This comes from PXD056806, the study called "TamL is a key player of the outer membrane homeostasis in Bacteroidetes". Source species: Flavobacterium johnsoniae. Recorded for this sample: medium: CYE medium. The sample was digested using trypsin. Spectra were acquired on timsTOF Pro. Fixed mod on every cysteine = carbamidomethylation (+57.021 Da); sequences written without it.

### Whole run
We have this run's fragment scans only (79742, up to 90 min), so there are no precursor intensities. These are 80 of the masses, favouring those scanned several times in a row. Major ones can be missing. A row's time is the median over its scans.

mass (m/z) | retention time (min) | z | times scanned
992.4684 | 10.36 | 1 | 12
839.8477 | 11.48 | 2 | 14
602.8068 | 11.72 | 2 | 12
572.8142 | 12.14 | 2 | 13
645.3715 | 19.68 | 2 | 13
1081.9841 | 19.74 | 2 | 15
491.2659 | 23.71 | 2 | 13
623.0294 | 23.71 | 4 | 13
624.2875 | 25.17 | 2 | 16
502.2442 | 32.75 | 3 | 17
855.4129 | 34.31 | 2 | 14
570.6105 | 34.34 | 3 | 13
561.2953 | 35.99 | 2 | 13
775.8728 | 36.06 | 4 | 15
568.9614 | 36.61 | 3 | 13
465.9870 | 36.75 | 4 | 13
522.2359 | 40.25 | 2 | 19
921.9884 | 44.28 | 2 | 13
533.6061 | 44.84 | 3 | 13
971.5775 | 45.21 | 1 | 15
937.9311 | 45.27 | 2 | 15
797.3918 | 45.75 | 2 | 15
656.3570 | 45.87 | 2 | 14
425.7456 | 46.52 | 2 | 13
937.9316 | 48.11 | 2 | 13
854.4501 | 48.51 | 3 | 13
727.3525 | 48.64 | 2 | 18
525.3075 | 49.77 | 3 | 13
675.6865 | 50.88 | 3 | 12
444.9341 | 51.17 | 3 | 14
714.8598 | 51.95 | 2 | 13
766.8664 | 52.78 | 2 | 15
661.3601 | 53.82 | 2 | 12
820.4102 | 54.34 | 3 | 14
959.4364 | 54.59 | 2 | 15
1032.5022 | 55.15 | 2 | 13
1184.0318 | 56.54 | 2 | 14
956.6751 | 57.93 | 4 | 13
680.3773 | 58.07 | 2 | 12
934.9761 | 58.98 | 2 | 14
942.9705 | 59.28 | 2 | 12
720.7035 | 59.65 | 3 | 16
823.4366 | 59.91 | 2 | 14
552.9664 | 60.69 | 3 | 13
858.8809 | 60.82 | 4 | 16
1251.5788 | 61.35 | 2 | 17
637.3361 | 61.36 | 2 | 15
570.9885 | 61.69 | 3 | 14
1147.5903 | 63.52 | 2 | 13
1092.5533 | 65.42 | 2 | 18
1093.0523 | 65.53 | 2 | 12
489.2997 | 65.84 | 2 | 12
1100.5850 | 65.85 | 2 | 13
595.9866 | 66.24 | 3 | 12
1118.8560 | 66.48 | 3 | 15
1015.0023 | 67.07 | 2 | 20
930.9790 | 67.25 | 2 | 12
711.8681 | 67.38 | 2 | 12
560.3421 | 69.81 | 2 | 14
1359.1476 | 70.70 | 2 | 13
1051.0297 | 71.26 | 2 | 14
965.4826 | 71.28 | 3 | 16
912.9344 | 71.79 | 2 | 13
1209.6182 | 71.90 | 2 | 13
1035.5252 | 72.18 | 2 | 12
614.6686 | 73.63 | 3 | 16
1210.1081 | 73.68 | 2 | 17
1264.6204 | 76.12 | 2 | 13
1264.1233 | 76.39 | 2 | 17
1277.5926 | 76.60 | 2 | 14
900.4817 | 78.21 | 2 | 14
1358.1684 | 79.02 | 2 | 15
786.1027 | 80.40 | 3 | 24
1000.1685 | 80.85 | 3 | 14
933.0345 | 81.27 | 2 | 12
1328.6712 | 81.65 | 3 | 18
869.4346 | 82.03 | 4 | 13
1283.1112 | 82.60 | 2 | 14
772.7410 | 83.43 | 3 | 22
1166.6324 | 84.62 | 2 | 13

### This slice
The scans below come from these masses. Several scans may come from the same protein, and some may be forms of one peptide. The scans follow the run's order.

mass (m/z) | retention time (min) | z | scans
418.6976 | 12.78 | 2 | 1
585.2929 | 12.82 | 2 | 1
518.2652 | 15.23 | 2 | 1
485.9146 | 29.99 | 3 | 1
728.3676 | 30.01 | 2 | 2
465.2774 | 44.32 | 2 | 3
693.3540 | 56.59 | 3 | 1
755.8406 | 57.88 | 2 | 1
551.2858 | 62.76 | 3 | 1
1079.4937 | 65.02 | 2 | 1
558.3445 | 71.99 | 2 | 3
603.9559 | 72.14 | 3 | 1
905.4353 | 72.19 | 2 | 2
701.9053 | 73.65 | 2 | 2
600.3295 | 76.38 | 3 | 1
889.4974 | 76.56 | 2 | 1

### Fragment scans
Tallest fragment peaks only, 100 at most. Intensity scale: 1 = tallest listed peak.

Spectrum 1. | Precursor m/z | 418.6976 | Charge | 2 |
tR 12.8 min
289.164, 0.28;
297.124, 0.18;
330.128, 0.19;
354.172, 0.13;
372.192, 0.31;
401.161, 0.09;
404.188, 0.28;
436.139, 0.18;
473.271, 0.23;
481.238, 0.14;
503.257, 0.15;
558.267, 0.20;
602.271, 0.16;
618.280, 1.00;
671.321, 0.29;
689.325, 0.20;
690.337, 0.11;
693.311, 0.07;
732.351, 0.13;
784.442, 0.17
Call: FADVDNR [very strong]
Source protein: Nicotinate-nucleotide adenylyltransferase (Fjoh_2441, A5FH54)
Peak annotations: 289.164 -> y2, 330.128 -> internal-DVD, 404.188 -> y3, 503.257 -> y4, 618.280 -> y5, 671.321 -> y6-H2O, 689.325 -> y6

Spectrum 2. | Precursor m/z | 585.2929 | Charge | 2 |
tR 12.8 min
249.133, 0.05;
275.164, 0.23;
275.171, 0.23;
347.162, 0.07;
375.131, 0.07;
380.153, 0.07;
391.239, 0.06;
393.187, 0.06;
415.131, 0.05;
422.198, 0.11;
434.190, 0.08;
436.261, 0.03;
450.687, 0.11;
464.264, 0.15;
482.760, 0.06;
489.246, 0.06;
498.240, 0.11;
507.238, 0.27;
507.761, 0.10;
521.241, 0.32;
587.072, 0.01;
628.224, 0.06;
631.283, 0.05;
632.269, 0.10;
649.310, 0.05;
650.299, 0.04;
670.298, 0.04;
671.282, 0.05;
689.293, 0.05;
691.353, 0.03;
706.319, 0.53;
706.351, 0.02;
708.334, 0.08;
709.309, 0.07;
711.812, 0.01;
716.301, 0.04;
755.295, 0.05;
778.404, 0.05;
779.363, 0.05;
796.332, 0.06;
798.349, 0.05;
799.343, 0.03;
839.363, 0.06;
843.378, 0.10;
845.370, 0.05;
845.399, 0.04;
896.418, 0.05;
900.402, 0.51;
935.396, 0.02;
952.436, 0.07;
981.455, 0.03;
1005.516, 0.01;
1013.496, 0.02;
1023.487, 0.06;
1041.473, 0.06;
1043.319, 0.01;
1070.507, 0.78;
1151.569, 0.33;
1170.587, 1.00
Call: VGIGHGQMDGAK [very strong]
Source protein: Transcription-repair-coupling factor (mfd, A5FKM8)
Peak annotations: 275.171 -> y3, 422.198 -> y8^2, 464.264 -> b5, 498.240 -> y10-H2O^2, 507.238 -> y10^2, 521.241 -> y5, 631.283 -> y6-H2O, 632.269 -> y6-NH3, 649.310 -> y6, 689.293 -> y7-NH3, 706.319 -> y7, 843.378 -> y8, 900.402 -> y9, 935.396 -> b10-NH3, 952.436 -> b10, 1013.496 -> y10, 1023.487 -> b11, 1070.507 -> y11

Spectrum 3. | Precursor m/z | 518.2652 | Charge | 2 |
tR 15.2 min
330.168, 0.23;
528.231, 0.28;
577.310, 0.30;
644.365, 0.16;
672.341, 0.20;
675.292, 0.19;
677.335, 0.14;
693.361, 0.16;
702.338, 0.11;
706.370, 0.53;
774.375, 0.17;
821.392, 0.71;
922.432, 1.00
Call: ITDTSIEEK [strong]
Source protein: DUF4393 domain-containing protein (Fjoh_4287, A5FBW8)
Peak annotations: 330.168 -> b3, 706.370 -> y6, 821.392 -> y7, 922.432 -> y8

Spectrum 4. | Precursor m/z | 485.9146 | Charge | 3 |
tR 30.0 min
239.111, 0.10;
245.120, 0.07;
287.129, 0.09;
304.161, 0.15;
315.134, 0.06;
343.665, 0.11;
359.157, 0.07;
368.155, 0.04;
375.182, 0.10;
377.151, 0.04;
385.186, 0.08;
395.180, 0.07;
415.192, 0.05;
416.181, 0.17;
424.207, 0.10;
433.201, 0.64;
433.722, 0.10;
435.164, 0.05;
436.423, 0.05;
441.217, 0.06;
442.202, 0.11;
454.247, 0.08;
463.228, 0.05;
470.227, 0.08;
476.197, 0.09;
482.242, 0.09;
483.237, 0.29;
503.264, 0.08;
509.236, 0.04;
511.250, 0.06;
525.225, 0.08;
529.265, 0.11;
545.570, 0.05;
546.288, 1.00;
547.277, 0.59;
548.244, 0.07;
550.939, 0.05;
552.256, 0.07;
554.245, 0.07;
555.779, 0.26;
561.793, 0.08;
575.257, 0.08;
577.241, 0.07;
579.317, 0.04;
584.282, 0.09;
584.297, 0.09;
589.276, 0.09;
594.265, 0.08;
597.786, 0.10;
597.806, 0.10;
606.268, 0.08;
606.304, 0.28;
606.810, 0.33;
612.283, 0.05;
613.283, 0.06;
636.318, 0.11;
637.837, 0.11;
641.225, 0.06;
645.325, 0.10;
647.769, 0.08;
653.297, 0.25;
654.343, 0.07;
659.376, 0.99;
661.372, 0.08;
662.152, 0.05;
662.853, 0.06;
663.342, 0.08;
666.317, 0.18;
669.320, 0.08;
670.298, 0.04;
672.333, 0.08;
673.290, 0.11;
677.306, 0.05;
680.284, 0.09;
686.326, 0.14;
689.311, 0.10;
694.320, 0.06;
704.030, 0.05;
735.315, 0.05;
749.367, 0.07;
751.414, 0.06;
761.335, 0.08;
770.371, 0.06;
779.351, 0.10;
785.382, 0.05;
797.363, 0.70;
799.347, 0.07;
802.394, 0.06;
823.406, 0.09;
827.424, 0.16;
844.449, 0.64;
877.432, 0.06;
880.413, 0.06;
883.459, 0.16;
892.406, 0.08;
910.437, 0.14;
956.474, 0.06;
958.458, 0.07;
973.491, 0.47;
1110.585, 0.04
Call: MLTHEGQIIEER [very strong]
Source protein: Nicotinate-nucleotide adenylyltransferase (Fjoh_2441, A5FH54)
Peak annotations: 287.129 -> y2-NH3, 304.161 -> y2, 368.155 -> internal-THE, 415.192 -> y3-H2O, 416.181 -> y3-NH3, 433.201 -> y3, 483.237 -> b4, 503.264 -> b9-H2O^2, 529.265 -> y4-NH3, 546.288 -> y4, 547.277 -> y9-NH3^2, 555.779 -> y9^2, 584.282 -> a5, 594.265 -> b5-H2O, 597.786 -> y10-NH3^2, 606.304 -> y10^2, 606.810 -> y10^2 13C, 612.283 -> b5, 654.343 -> y11-NH3^2, 659.376 -> y5, 662.853 -> y11^2, 779.351 -> b7-H2O, 797.363 -> b7, 827.424 -> y7-NH3, 844.449 -> y7, 910.437 -> b8, 956.474 -> y8-NH3, 973.491 -> y8
Probably mixed in: SHHNVGGLPDYMK [z=3] - 441.217 -> y3, 476.197 -> b4, 653.297 -> y5, 689.311 -> b7, 802.394 -> b8, 823.406 -> y7

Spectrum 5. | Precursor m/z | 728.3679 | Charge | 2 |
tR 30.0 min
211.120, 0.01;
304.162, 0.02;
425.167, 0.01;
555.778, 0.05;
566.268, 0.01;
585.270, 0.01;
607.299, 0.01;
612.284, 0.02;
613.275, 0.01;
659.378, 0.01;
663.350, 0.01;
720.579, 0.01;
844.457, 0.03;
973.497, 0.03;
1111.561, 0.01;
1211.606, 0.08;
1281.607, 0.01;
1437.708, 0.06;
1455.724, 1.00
Same neutral mass as scan 4, in a different charge state and at about the same time. Recurring here: scan 4's b5, y2, y5, y7, y8 and y9^2.
Call: MLTHEGQIIEER [very strong]
Source protein: Nicotinate-nucleotide adenylyltransferase (Fjoh_2441, A5FH54)
Peak annotations: 304.162 -> y2, 555.778 -> y9^2, 612.284 -> b5, 659.378 -> y5, 844.457 -> y7, 973.497 -> y8, 1211.606 -> y10, 1281.607 -> b11, 1455.724 -> precursor

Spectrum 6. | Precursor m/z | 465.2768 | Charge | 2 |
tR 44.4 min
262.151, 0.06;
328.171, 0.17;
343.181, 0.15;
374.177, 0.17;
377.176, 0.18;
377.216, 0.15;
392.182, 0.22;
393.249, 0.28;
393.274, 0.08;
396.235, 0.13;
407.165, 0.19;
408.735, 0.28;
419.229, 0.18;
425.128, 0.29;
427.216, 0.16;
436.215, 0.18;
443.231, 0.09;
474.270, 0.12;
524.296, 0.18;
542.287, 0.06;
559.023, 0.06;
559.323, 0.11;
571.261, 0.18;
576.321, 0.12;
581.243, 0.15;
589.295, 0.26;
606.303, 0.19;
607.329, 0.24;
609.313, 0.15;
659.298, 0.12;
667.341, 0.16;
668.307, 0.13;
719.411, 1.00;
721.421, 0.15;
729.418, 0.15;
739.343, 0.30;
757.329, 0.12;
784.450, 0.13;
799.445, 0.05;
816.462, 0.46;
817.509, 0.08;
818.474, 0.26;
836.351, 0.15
Call: unidentified

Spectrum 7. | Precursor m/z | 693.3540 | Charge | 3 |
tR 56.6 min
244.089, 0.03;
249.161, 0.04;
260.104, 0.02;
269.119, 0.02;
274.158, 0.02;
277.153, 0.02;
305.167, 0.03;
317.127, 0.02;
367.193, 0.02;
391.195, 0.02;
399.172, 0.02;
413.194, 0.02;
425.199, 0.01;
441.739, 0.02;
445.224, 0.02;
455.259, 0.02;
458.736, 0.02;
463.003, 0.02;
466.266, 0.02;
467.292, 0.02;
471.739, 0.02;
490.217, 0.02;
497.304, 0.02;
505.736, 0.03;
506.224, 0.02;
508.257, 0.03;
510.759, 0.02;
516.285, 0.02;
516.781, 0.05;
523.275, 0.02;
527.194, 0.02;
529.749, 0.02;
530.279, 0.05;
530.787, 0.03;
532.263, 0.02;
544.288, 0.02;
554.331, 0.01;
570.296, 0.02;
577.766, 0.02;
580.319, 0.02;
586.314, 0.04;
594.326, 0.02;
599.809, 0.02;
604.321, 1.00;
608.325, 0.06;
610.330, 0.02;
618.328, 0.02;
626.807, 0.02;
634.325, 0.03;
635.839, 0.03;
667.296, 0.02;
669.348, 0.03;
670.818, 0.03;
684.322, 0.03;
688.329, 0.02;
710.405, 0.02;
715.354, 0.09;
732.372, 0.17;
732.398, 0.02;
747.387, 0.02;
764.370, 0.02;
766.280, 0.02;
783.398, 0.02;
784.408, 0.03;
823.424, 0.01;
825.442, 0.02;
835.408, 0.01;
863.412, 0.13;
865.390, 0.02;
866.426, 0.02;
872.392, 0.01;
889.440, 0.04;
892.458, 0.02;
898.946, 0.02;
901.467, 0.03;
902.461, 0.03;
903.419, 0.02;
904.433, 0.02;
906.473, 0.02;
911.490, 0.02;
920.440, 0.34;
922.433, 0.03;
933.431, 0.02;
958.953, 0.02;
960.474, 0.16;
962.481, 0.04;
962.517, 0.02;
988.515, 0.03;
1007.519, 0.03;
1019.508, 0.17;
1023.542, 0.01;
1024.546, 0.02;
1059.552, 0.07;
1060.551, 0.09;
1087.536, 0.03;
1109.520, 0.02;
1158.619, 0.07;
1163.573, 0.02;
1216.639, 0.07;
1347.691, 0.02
Call: unassigned

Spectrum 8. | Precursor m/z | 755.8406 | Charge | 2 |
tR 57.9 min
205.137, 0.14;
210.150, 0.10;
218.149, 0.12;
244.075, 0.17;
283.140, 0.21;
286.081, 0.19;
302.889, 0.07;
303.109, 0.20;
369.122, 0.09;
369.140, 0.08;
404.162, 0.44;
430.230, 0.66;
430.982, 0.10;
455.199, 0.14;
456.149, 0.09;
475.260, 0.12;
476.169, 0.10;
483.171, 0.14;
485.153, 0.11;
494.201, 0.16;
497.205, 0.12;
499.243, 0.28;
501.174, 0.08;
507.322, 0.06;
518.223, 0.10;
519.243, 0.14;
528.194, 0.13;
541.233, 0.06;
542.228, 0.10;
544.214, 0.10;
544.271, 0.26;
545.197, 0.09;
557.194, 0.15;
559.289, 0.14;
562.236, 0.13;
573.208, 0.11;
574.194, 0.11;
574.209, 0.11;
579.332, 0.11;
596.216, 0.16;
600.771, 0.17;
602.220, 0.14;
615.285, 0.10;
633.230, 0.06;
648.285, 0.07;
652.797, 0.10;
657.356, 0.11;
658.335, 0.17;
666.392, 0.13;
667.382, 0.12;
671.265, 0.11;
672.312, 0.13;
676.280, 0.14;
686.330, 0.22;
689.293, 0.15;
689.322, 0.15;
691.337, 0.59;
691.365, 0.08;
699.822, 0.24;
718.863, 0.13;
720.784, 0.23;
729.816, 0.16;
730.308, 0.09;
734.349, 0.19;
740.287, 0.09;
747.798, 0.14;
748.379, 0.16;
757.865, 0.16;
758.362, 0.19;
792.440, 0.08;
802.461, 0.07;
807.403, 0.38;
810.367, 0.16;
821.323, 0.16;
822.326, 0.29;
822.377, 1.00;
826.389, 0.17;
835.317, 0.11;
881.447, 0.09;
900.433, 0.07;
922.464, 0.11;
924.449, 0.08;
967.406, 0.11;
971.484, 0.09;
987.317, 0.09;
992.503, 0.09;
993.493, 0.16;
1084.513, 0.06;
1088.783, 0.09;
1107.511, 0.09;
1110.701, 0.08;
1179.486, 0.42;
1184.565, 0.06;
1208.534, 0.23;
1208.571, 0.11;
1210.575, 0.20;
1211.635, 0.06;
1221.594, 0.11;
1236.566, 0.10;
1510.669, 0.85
Call: NGMTDAVMFNPEGK [very strong]
Source protein: Nicotinate-nucleotide adenylyltransferase (Fjoh_2441, A5FH54)
Peak annotations: 286.081 -> b3-NH3, 303.109 -> b3, 404.162 -> b4, 430.230 -> y4, 501.174 -> b5-H2O, 544.271 -> y5, 573.208 -> b6-NH3, 689.293 -> b7, 691.337 -> y6, 822.377 -> y7, 967.406 -> b9, 992.503 -> y9, 1107.511 -> y10, 1208.571 -> y11, 1510.669 -> precursor

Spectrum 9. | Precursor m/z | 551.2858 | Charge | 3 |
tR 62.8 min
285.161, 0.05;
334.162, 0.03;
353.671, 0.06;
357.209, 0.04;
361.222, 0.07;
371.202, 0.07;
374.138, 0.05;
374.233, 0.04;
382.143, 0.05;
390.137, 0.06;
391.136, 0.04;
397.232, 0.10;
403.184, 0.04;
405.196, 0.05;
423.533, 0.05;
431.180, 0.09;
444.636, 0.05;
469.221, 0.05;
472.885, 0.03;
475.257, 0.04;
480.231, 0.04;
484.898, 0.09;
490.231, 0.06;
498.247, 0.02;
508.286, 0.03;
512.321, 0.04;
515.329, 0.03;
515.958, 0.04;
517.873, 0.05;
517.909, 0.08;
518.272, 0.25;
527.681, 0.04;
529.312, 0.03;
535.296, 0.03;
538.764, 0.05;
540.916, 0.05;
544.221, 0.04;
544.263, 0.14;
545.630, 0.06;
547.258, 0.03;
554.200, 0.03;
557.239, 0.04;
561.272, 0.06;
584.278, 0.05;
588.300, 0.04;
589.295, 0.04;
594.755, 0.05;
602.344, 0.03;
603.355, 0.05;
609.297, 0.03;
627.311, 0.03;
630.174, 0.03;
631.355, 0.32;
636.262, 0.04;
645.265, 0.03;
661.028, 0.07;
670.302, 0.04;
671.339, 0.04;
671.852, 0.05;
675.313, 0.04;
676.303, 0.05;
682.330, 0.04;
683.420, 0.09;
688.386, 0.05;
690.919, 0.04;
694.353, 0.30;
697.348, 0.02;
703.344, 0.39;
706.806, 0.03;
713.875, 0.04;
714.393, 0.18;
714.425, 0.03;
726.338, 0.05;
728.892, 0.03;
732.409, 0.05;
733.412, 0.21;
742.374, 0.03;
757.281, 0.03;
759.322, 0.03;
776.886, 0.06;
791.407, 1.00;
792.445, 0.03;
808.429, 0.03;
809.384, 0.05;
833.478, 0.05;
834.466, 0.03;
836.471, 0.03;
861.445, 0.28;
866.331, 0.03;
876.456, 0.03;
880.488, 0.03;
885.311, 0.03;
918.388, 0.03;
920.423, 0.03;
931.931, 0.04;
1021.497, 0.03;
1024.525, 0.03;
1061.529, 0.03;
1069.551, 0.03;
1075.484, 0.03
Call: RVDFITEPGEFSVR [very strong]
Source protein: Transcription-repair-coupling factor (mfd, A5FKM8)
Peak annotations: 361.222 -> y3, 371.202 -> b3, 475.257 -> internal-VDFI, 508.286 -> y4, 518.272 -> b4, 631.355 -> b5, 694.353 -> y6, 714.393 -> b6-H2O, 732.409 -> b6, 791.407 -> y7, 861.445 -> b7, 1021.497 -> y9

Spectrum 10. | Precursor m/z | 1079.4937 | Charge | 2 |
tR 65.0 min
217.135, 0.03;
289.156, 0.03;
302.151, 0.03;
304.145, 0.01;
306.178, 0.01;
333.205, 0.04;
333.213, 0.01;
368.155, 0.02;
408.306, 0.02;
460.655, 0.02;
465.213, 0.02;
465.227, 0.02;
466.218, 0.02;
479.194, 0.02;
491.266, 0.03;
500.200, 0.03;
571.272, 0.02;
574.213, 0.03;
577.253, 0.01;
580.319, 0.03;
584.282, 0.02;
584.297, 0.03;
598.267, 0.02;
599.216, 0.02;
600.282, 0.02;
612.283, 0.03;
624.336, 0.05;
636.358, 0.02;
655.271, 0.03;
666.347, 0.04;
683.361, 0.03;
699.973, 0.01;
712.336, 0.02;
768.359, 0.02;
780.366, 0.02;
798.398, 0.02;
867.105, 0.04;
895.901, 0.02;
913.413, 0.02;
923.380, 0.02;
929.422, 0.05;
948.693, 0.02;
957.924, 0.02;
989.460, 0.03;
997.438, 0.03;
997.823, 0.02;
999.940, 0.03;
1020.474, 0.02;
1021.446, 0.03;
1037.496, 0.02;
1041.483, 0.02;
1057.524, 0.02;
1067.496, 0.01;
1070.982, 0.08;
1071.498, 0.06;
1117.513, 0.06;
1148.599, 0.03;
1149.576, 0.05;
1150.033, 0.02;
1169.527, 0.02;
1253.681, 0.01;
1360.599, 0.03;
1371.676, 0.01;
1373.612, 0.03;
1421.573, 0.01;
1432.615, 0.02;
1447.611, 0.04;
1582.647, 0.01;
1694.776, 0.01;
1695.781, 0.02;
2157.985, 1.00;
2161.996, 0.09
Call: MIGYFVSDQQSDYYQSVK [very strong]
Source protein: Transcription-repair-coupling factor (mfd, A5FKM8)
Peak annotations: 217.135 -> a2, 302.151 -> b3, 333.213 -> y3, 465.213 -> b4, 612.283 -> b5, 624.336 -> y5, 780.366 -> b7-H2O, 798.398 -> b7, 913.413 -> b8, 989.460 -> y8, 1041.483 -> b9, 1070.982 -> precursor-NH3^2, 1117.513 -> y9, 1169.527 -> b10, 1360.599 -> y11, 1447.611 -> y12, 2157.985 -> precursor

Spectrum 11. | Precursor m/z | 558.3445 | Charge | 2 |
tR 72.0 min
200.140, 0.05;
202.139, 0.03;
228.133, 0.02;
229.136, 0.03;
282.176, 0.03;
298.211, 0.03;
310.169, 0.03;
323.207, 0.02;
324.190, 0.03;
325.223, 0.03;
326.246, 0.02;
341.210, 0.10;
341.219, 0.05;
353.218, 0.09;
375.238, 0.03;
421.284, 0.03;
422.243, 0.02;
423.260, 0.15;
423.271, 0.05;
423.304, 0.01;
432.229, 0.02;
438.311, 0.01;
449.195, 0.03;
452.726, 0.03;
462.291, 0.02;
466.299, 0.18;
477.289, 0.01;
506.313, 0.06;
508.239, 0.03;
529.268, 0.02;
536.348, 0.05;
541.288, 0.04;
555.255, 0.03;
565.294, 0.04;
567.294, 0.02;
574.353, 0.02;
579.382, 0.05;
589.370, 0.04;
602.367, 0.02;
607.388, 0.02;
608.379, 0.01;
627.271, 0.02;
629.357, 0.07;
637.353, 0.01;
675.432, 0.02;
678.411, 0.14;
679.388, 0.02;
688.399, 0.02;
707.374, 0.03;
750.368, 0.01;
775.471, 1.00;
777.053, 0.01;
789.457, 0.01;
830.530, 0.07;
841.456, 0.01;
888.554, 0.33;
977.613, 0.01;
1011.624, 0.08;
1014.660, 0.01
Call: NILPAAILYK [very strong]
Source protein: Nicotinate-nucleotide adenylyltransferase (Fjoh_2441, A5FH54)
Peak annotations: 200.140 -> a2, 228.133 -> b2, 298.211 -> internal-AIL, 323.207 -> b3-H2O, 324.190 -> b3-NH3, 341.219 -> b3, 353.218 -> internal-LPAA, 423.260 -> y3, 466.299 -> internal-PAAIL, 536.348 -> y4, 607.388 -> y5, 675.432 -> b7-H2O, 678.411 -> y6, 775.471 -> y7, 888.554 -> y8

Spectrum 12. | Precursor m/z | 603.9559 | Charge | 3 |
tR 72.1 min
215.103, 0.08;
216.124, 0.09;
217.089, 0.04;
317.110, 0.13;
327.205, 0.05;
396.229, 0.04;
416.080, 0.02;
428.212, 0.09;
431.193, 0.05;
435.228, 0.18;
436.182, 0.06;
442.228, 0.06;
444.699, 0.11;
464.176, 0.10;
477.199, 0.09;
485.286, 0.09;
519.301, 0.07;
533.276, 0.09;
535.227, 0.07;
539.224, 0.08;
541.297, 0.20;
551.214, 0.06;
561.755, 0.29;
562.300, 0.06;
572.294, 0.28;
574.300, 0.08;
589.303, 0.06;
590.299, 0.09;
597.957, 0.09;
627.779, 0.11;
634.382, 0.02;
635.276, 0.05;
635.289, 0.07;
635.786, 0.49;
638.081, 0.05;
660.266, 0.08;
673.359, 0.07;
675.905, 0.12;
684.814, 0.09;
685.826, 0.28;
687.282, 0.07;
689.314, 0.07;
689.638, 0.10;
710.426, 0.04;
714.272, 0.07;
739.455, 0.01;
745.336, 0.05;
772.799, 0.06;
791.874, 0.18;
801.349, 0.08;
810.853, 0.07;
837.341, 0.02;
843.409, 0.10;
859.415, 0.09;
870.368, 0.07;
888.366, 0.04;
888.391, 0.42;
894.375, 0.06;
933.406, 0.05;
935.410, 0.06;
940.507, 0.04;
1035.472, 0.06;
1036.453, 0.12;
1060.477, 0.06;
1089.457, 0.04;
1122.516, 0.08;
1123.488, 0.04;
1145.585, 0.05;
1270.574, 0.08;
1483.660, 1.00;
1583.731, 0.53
Call: GGIVDVFSFSNDHPYR [very strong]
Source protein: Transcription-repair-coupling factor (mfd, A5FKM8)
Peak annotations: 215.103 -> internal-VD, 317.110 -> internal-SND, 327.205 -> b4, 435.228 -> y3, 436.182 -> y7-NH3^2, 442.228 -> b5, 444.699 -> y7^2, 464.176 -> internal-FSND, 541.297 -> b6, 561.755 -> y9^2, 572.294 -> y4, 597.957 -> precursor-H2O^3, 635.289 -> y10^2, 684.814 -> y11^2, 791.874 -> y13^2, 801.349 -> y6, 888.391 -> y7, 1035.472 -> y8, 1122.516 -> y9, 1483.660 -> y12

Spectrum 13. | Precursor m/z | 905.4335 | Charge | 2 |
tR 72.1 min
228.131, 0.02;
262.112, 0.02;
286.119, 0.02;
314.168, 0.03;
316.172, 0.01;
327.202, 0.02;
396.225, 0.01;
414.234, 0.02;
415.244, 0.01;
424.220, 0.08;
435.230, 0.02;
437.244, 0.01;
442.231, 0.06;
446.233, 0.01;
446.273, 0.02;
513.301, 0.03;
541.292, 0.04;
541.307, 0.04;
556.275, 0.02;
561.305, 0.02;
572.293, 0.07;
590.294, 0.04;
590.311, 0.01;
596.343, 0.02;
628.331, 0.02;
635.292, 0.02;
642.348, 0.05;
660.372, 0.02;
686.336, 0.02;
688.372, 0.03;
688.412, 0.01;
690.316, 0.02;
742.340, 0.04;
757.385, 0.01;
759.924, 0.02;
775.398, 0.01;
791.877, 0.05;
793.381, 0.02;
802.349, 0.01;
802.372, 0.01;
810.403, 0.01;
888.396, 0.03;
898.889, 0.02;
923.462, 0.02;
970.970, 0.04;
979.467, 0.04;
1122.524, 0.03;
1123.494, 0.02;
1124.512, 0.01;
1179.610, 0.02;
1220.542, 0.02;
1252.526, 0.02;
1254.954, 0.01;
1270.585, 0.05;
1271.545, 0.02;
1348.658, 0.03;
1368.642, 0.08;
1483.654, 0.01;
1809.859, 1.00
Same neutral mass as scan 12, at another charge and at about the same time. Shared peaks include that scan's b5, b6, y3, y4, y7, y10^2, y12 and y13^2.
Call: GGIVDVFSFSNDHPYR [very strong]
Source protein: Transcription-repair-coupling factor (mfd, A5FKM8)
Peak annotations: 228.131 -> b3, 314.168 -> internal-VDV, 327.202 -> b4, 414.234 -> a5, 424.220 -> b5-H2O, 435.230 -> y3, 442.231 -> b5, 513.301 -> a6, 541.292 -> b6, 572.293 -> y4, 635.292 -> y10^2, 660.372 -> a7, 688.372 -> b7, 742.340 -> y12^2, 757.385 -> b8-H2O, 775.398 -> b8, 791.877 -> y13^2, 888.396 -> y7, 1220.542 -> b12-H2O, 1252.526 -> y10-NH3, 1368.642 -> y11, 1483.654 -> y12, 1809.859 -> precursor

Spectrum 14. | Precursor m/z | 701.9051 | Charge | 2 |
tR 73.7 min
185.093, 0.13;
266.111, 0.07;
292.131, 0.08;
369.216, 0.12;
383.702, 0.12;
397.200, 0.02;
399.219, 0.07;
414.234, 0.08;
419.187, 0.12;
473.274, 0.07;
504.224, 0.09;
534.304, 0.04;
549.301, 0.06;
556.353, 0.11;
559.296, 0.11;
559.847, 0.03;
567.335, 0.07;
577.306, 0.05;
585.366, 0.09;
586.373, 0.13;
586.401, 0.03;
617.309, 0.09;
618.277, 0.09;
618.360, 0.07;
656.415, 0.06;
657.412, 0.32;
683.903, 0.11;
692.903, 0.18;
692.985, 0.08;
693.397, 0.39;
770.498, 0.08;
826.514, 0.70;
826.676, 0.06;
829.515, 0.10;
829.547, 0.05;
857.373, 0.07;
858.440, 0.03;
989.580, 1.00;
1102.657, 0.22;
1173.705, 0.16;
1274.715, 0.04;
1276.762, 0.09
Call: QTAIYGLATVLPR [very strong]
Source protein: Membrane protein involved in the export of O-antigen and teichoic acid (SAMN05444388_101884, A0A1M5HJM4)
Peak annotations: 414.234 -> b4, 549.301 -> a5, 559.296 -> b5-H2O, 577.306 -> b5, 585.366 -> y5, 656.415 -> y6, 692.903 -> precursor-H2O^2, 693.397 -> precursor-NH3^2, 826.514 -> y8, 989.580 -> y9, 1102.657 -> y10, 1173.705 -> y11

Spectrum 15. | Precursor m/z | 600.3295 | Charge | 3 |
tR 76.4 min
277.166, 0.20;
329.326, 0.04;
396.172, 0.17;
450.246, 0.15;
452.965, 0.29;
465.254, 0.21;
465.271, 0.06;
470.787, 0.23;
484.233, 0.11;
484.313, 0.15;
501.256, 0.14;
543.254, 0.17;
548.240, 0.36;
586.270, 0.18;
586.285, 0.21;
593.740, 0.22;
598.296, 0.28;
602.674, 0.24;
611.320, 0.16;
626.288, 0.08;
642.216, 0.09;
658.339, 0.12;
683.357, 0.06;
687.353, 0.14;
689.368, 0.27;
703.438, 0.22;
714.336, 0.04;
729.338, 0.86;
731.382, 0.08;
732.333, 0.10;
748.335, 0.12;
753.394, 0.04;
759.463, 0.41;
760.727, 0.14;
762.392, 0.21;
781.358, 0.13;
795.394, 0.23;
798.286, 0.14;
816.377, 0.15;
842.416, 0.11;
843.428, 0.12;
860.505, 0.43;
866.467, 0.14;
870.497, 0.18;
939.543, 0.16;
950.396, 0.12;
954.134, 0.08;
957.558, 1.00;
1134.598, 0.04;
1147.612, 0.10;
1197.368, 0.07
Call: KGWEPMLPTGISEIIK [strong]
Source protein: Nicotinate-nucleotide adenylyltransferase (Fjoh_2441, A5FH54)
Peak annotations: 484.313 -> y4-H2O, 598.296 -> b5, 729.338 -> b6, 759.463 -> y7, 842.416 -> b7, 860.505 -> y8, 939.543 -> y9-H2O, 957.558 -> y9

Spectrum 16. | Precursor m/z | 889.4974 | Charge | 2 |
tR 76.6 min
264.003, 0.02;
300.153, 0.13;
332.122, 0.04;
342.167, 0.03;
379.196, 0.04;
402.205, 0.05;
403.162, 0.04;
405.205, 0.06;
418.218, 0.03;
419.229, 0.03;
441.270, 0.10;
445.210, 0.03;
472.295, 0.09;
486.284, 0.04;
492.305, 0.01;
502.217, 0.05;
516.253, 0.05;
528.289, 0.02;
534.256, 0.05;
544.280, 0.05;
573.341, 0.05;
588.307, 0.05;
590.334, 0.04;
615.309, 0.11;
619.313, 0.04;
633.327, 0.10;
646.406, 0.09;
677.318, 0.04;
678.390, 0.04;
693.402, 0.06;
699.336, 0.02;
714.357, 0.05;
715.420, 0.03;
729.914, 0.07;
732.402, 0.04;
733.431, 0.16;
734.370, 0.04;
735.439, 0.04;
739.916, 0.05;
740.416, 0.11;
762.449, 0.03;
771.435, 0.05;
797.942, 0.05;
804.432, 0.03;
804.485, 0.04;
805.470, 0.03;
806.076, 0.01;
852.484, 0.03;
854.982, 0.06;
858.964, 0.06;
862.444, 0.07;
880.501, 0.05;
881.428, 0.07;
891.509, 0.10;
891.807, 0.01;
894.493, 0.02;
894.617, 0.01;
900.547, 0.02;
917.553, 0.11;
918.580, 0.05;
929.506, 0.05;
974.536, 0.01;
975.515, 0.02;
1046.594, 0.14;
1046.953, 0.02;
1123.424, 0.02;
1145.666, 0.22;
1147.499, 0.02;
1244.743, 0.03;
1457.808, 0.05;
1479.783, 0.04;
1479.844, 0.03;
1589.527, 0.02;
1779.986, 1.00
Call: ALDFSVVELASRPVFK [very strong]
Source protein: Transcription-repair-coupling factor (mfd, A5FKM8)
Peak annotations: 300.153 -> b3, 441.270 -> internal-VVEL, 472.295 -> y4-H2O, 516.253 -> b5-H2O, 534.256 -> b5, 573.341 -> y10^2, 615.309 -> b6-H2O, 633.327 -> b6, 646.406 -> y5, 715.420 -> y6-H2O, 732.402 -> b7, 733.431 -> y6, 739.916 -> y13^2, 804.485 -> y7, 880.501 -> precursor-H2O^2, 900.547 -> y8-NH3, 917.553 -> y8, 974.536 -> b9, 1046.594 -> y9, 1145.666 -> y10, 1244.743 -> y11

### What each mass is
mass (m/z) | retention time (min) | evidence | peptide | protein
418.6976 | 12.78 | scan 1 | FADVDNR | Nicotinate-nucleotide adenylyltransferase (A5FH54)
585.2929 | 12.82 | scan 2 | VGIGHGQMDGAK | mfd
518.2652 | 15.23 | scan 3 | ITDTSIEEK | DUF4393 domain-containing protein (A5FBW8)
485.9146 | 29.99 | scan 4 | MLTHEGQIIEER | Nicotinate-nucleotide adenylyltransferase (A5FH54)
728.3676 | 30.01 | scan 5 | MLTHEGQIIEER | Nicotinate-nucleotide adenylyltransferase (A5FH54)
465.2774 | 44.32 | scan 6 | unknown | -
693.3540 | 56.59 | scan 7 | unknown | -
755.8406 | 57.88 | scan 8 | NGMTDAVMFNPEGK | Nicotinate-nucleotide adenylyltransferase (A5FH54)
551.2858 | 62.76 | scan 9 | RVDFITEPGEFSVR | mfd
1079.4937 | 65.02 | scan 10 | MIGYFVSDQQSDYYQSVK | mfd
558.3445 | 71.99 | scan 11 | NILPAAILYK | Nicotinate-nucleotide adenylyltransferase (A5FH54)
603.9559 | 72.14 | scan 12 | GGIVDVFSFSNDHPYR | mfd
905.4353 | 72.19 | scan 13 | GGIVDVFSFSNDHPYR | mfd
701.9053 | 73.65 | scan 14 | QTAIYGLATVLPR | Membrane protein involved in the export of O-antigen and teichoic acid (A0A1M5HJM4)
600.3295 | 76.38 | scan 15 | KGWEPMLPTGISEIIK | Nicotinate-nucleotide adenylyltransferase (A5FH54)
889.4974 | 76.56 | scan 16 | ALDFSVVELASRPVFK | mfd

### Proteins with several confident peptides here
- Scans 1, 4, 5, 8, 11 and 15: 5 peptides of Nicotinate-nucleotide adenylyltransferase (Fjoh_2441, A5FH54). These scans cover residues 92-103, 215-221, 230-253 and 454-469 of its 486 residues.
- Scans 2, 9, 10, 12, 13 and 16: 5 peptides of Transcription-repair-coupling factor (mfd, A5FKM8). These scans cover residues 168-197, 302-317, 799-810 and 1054-1071 of its 1121 residues.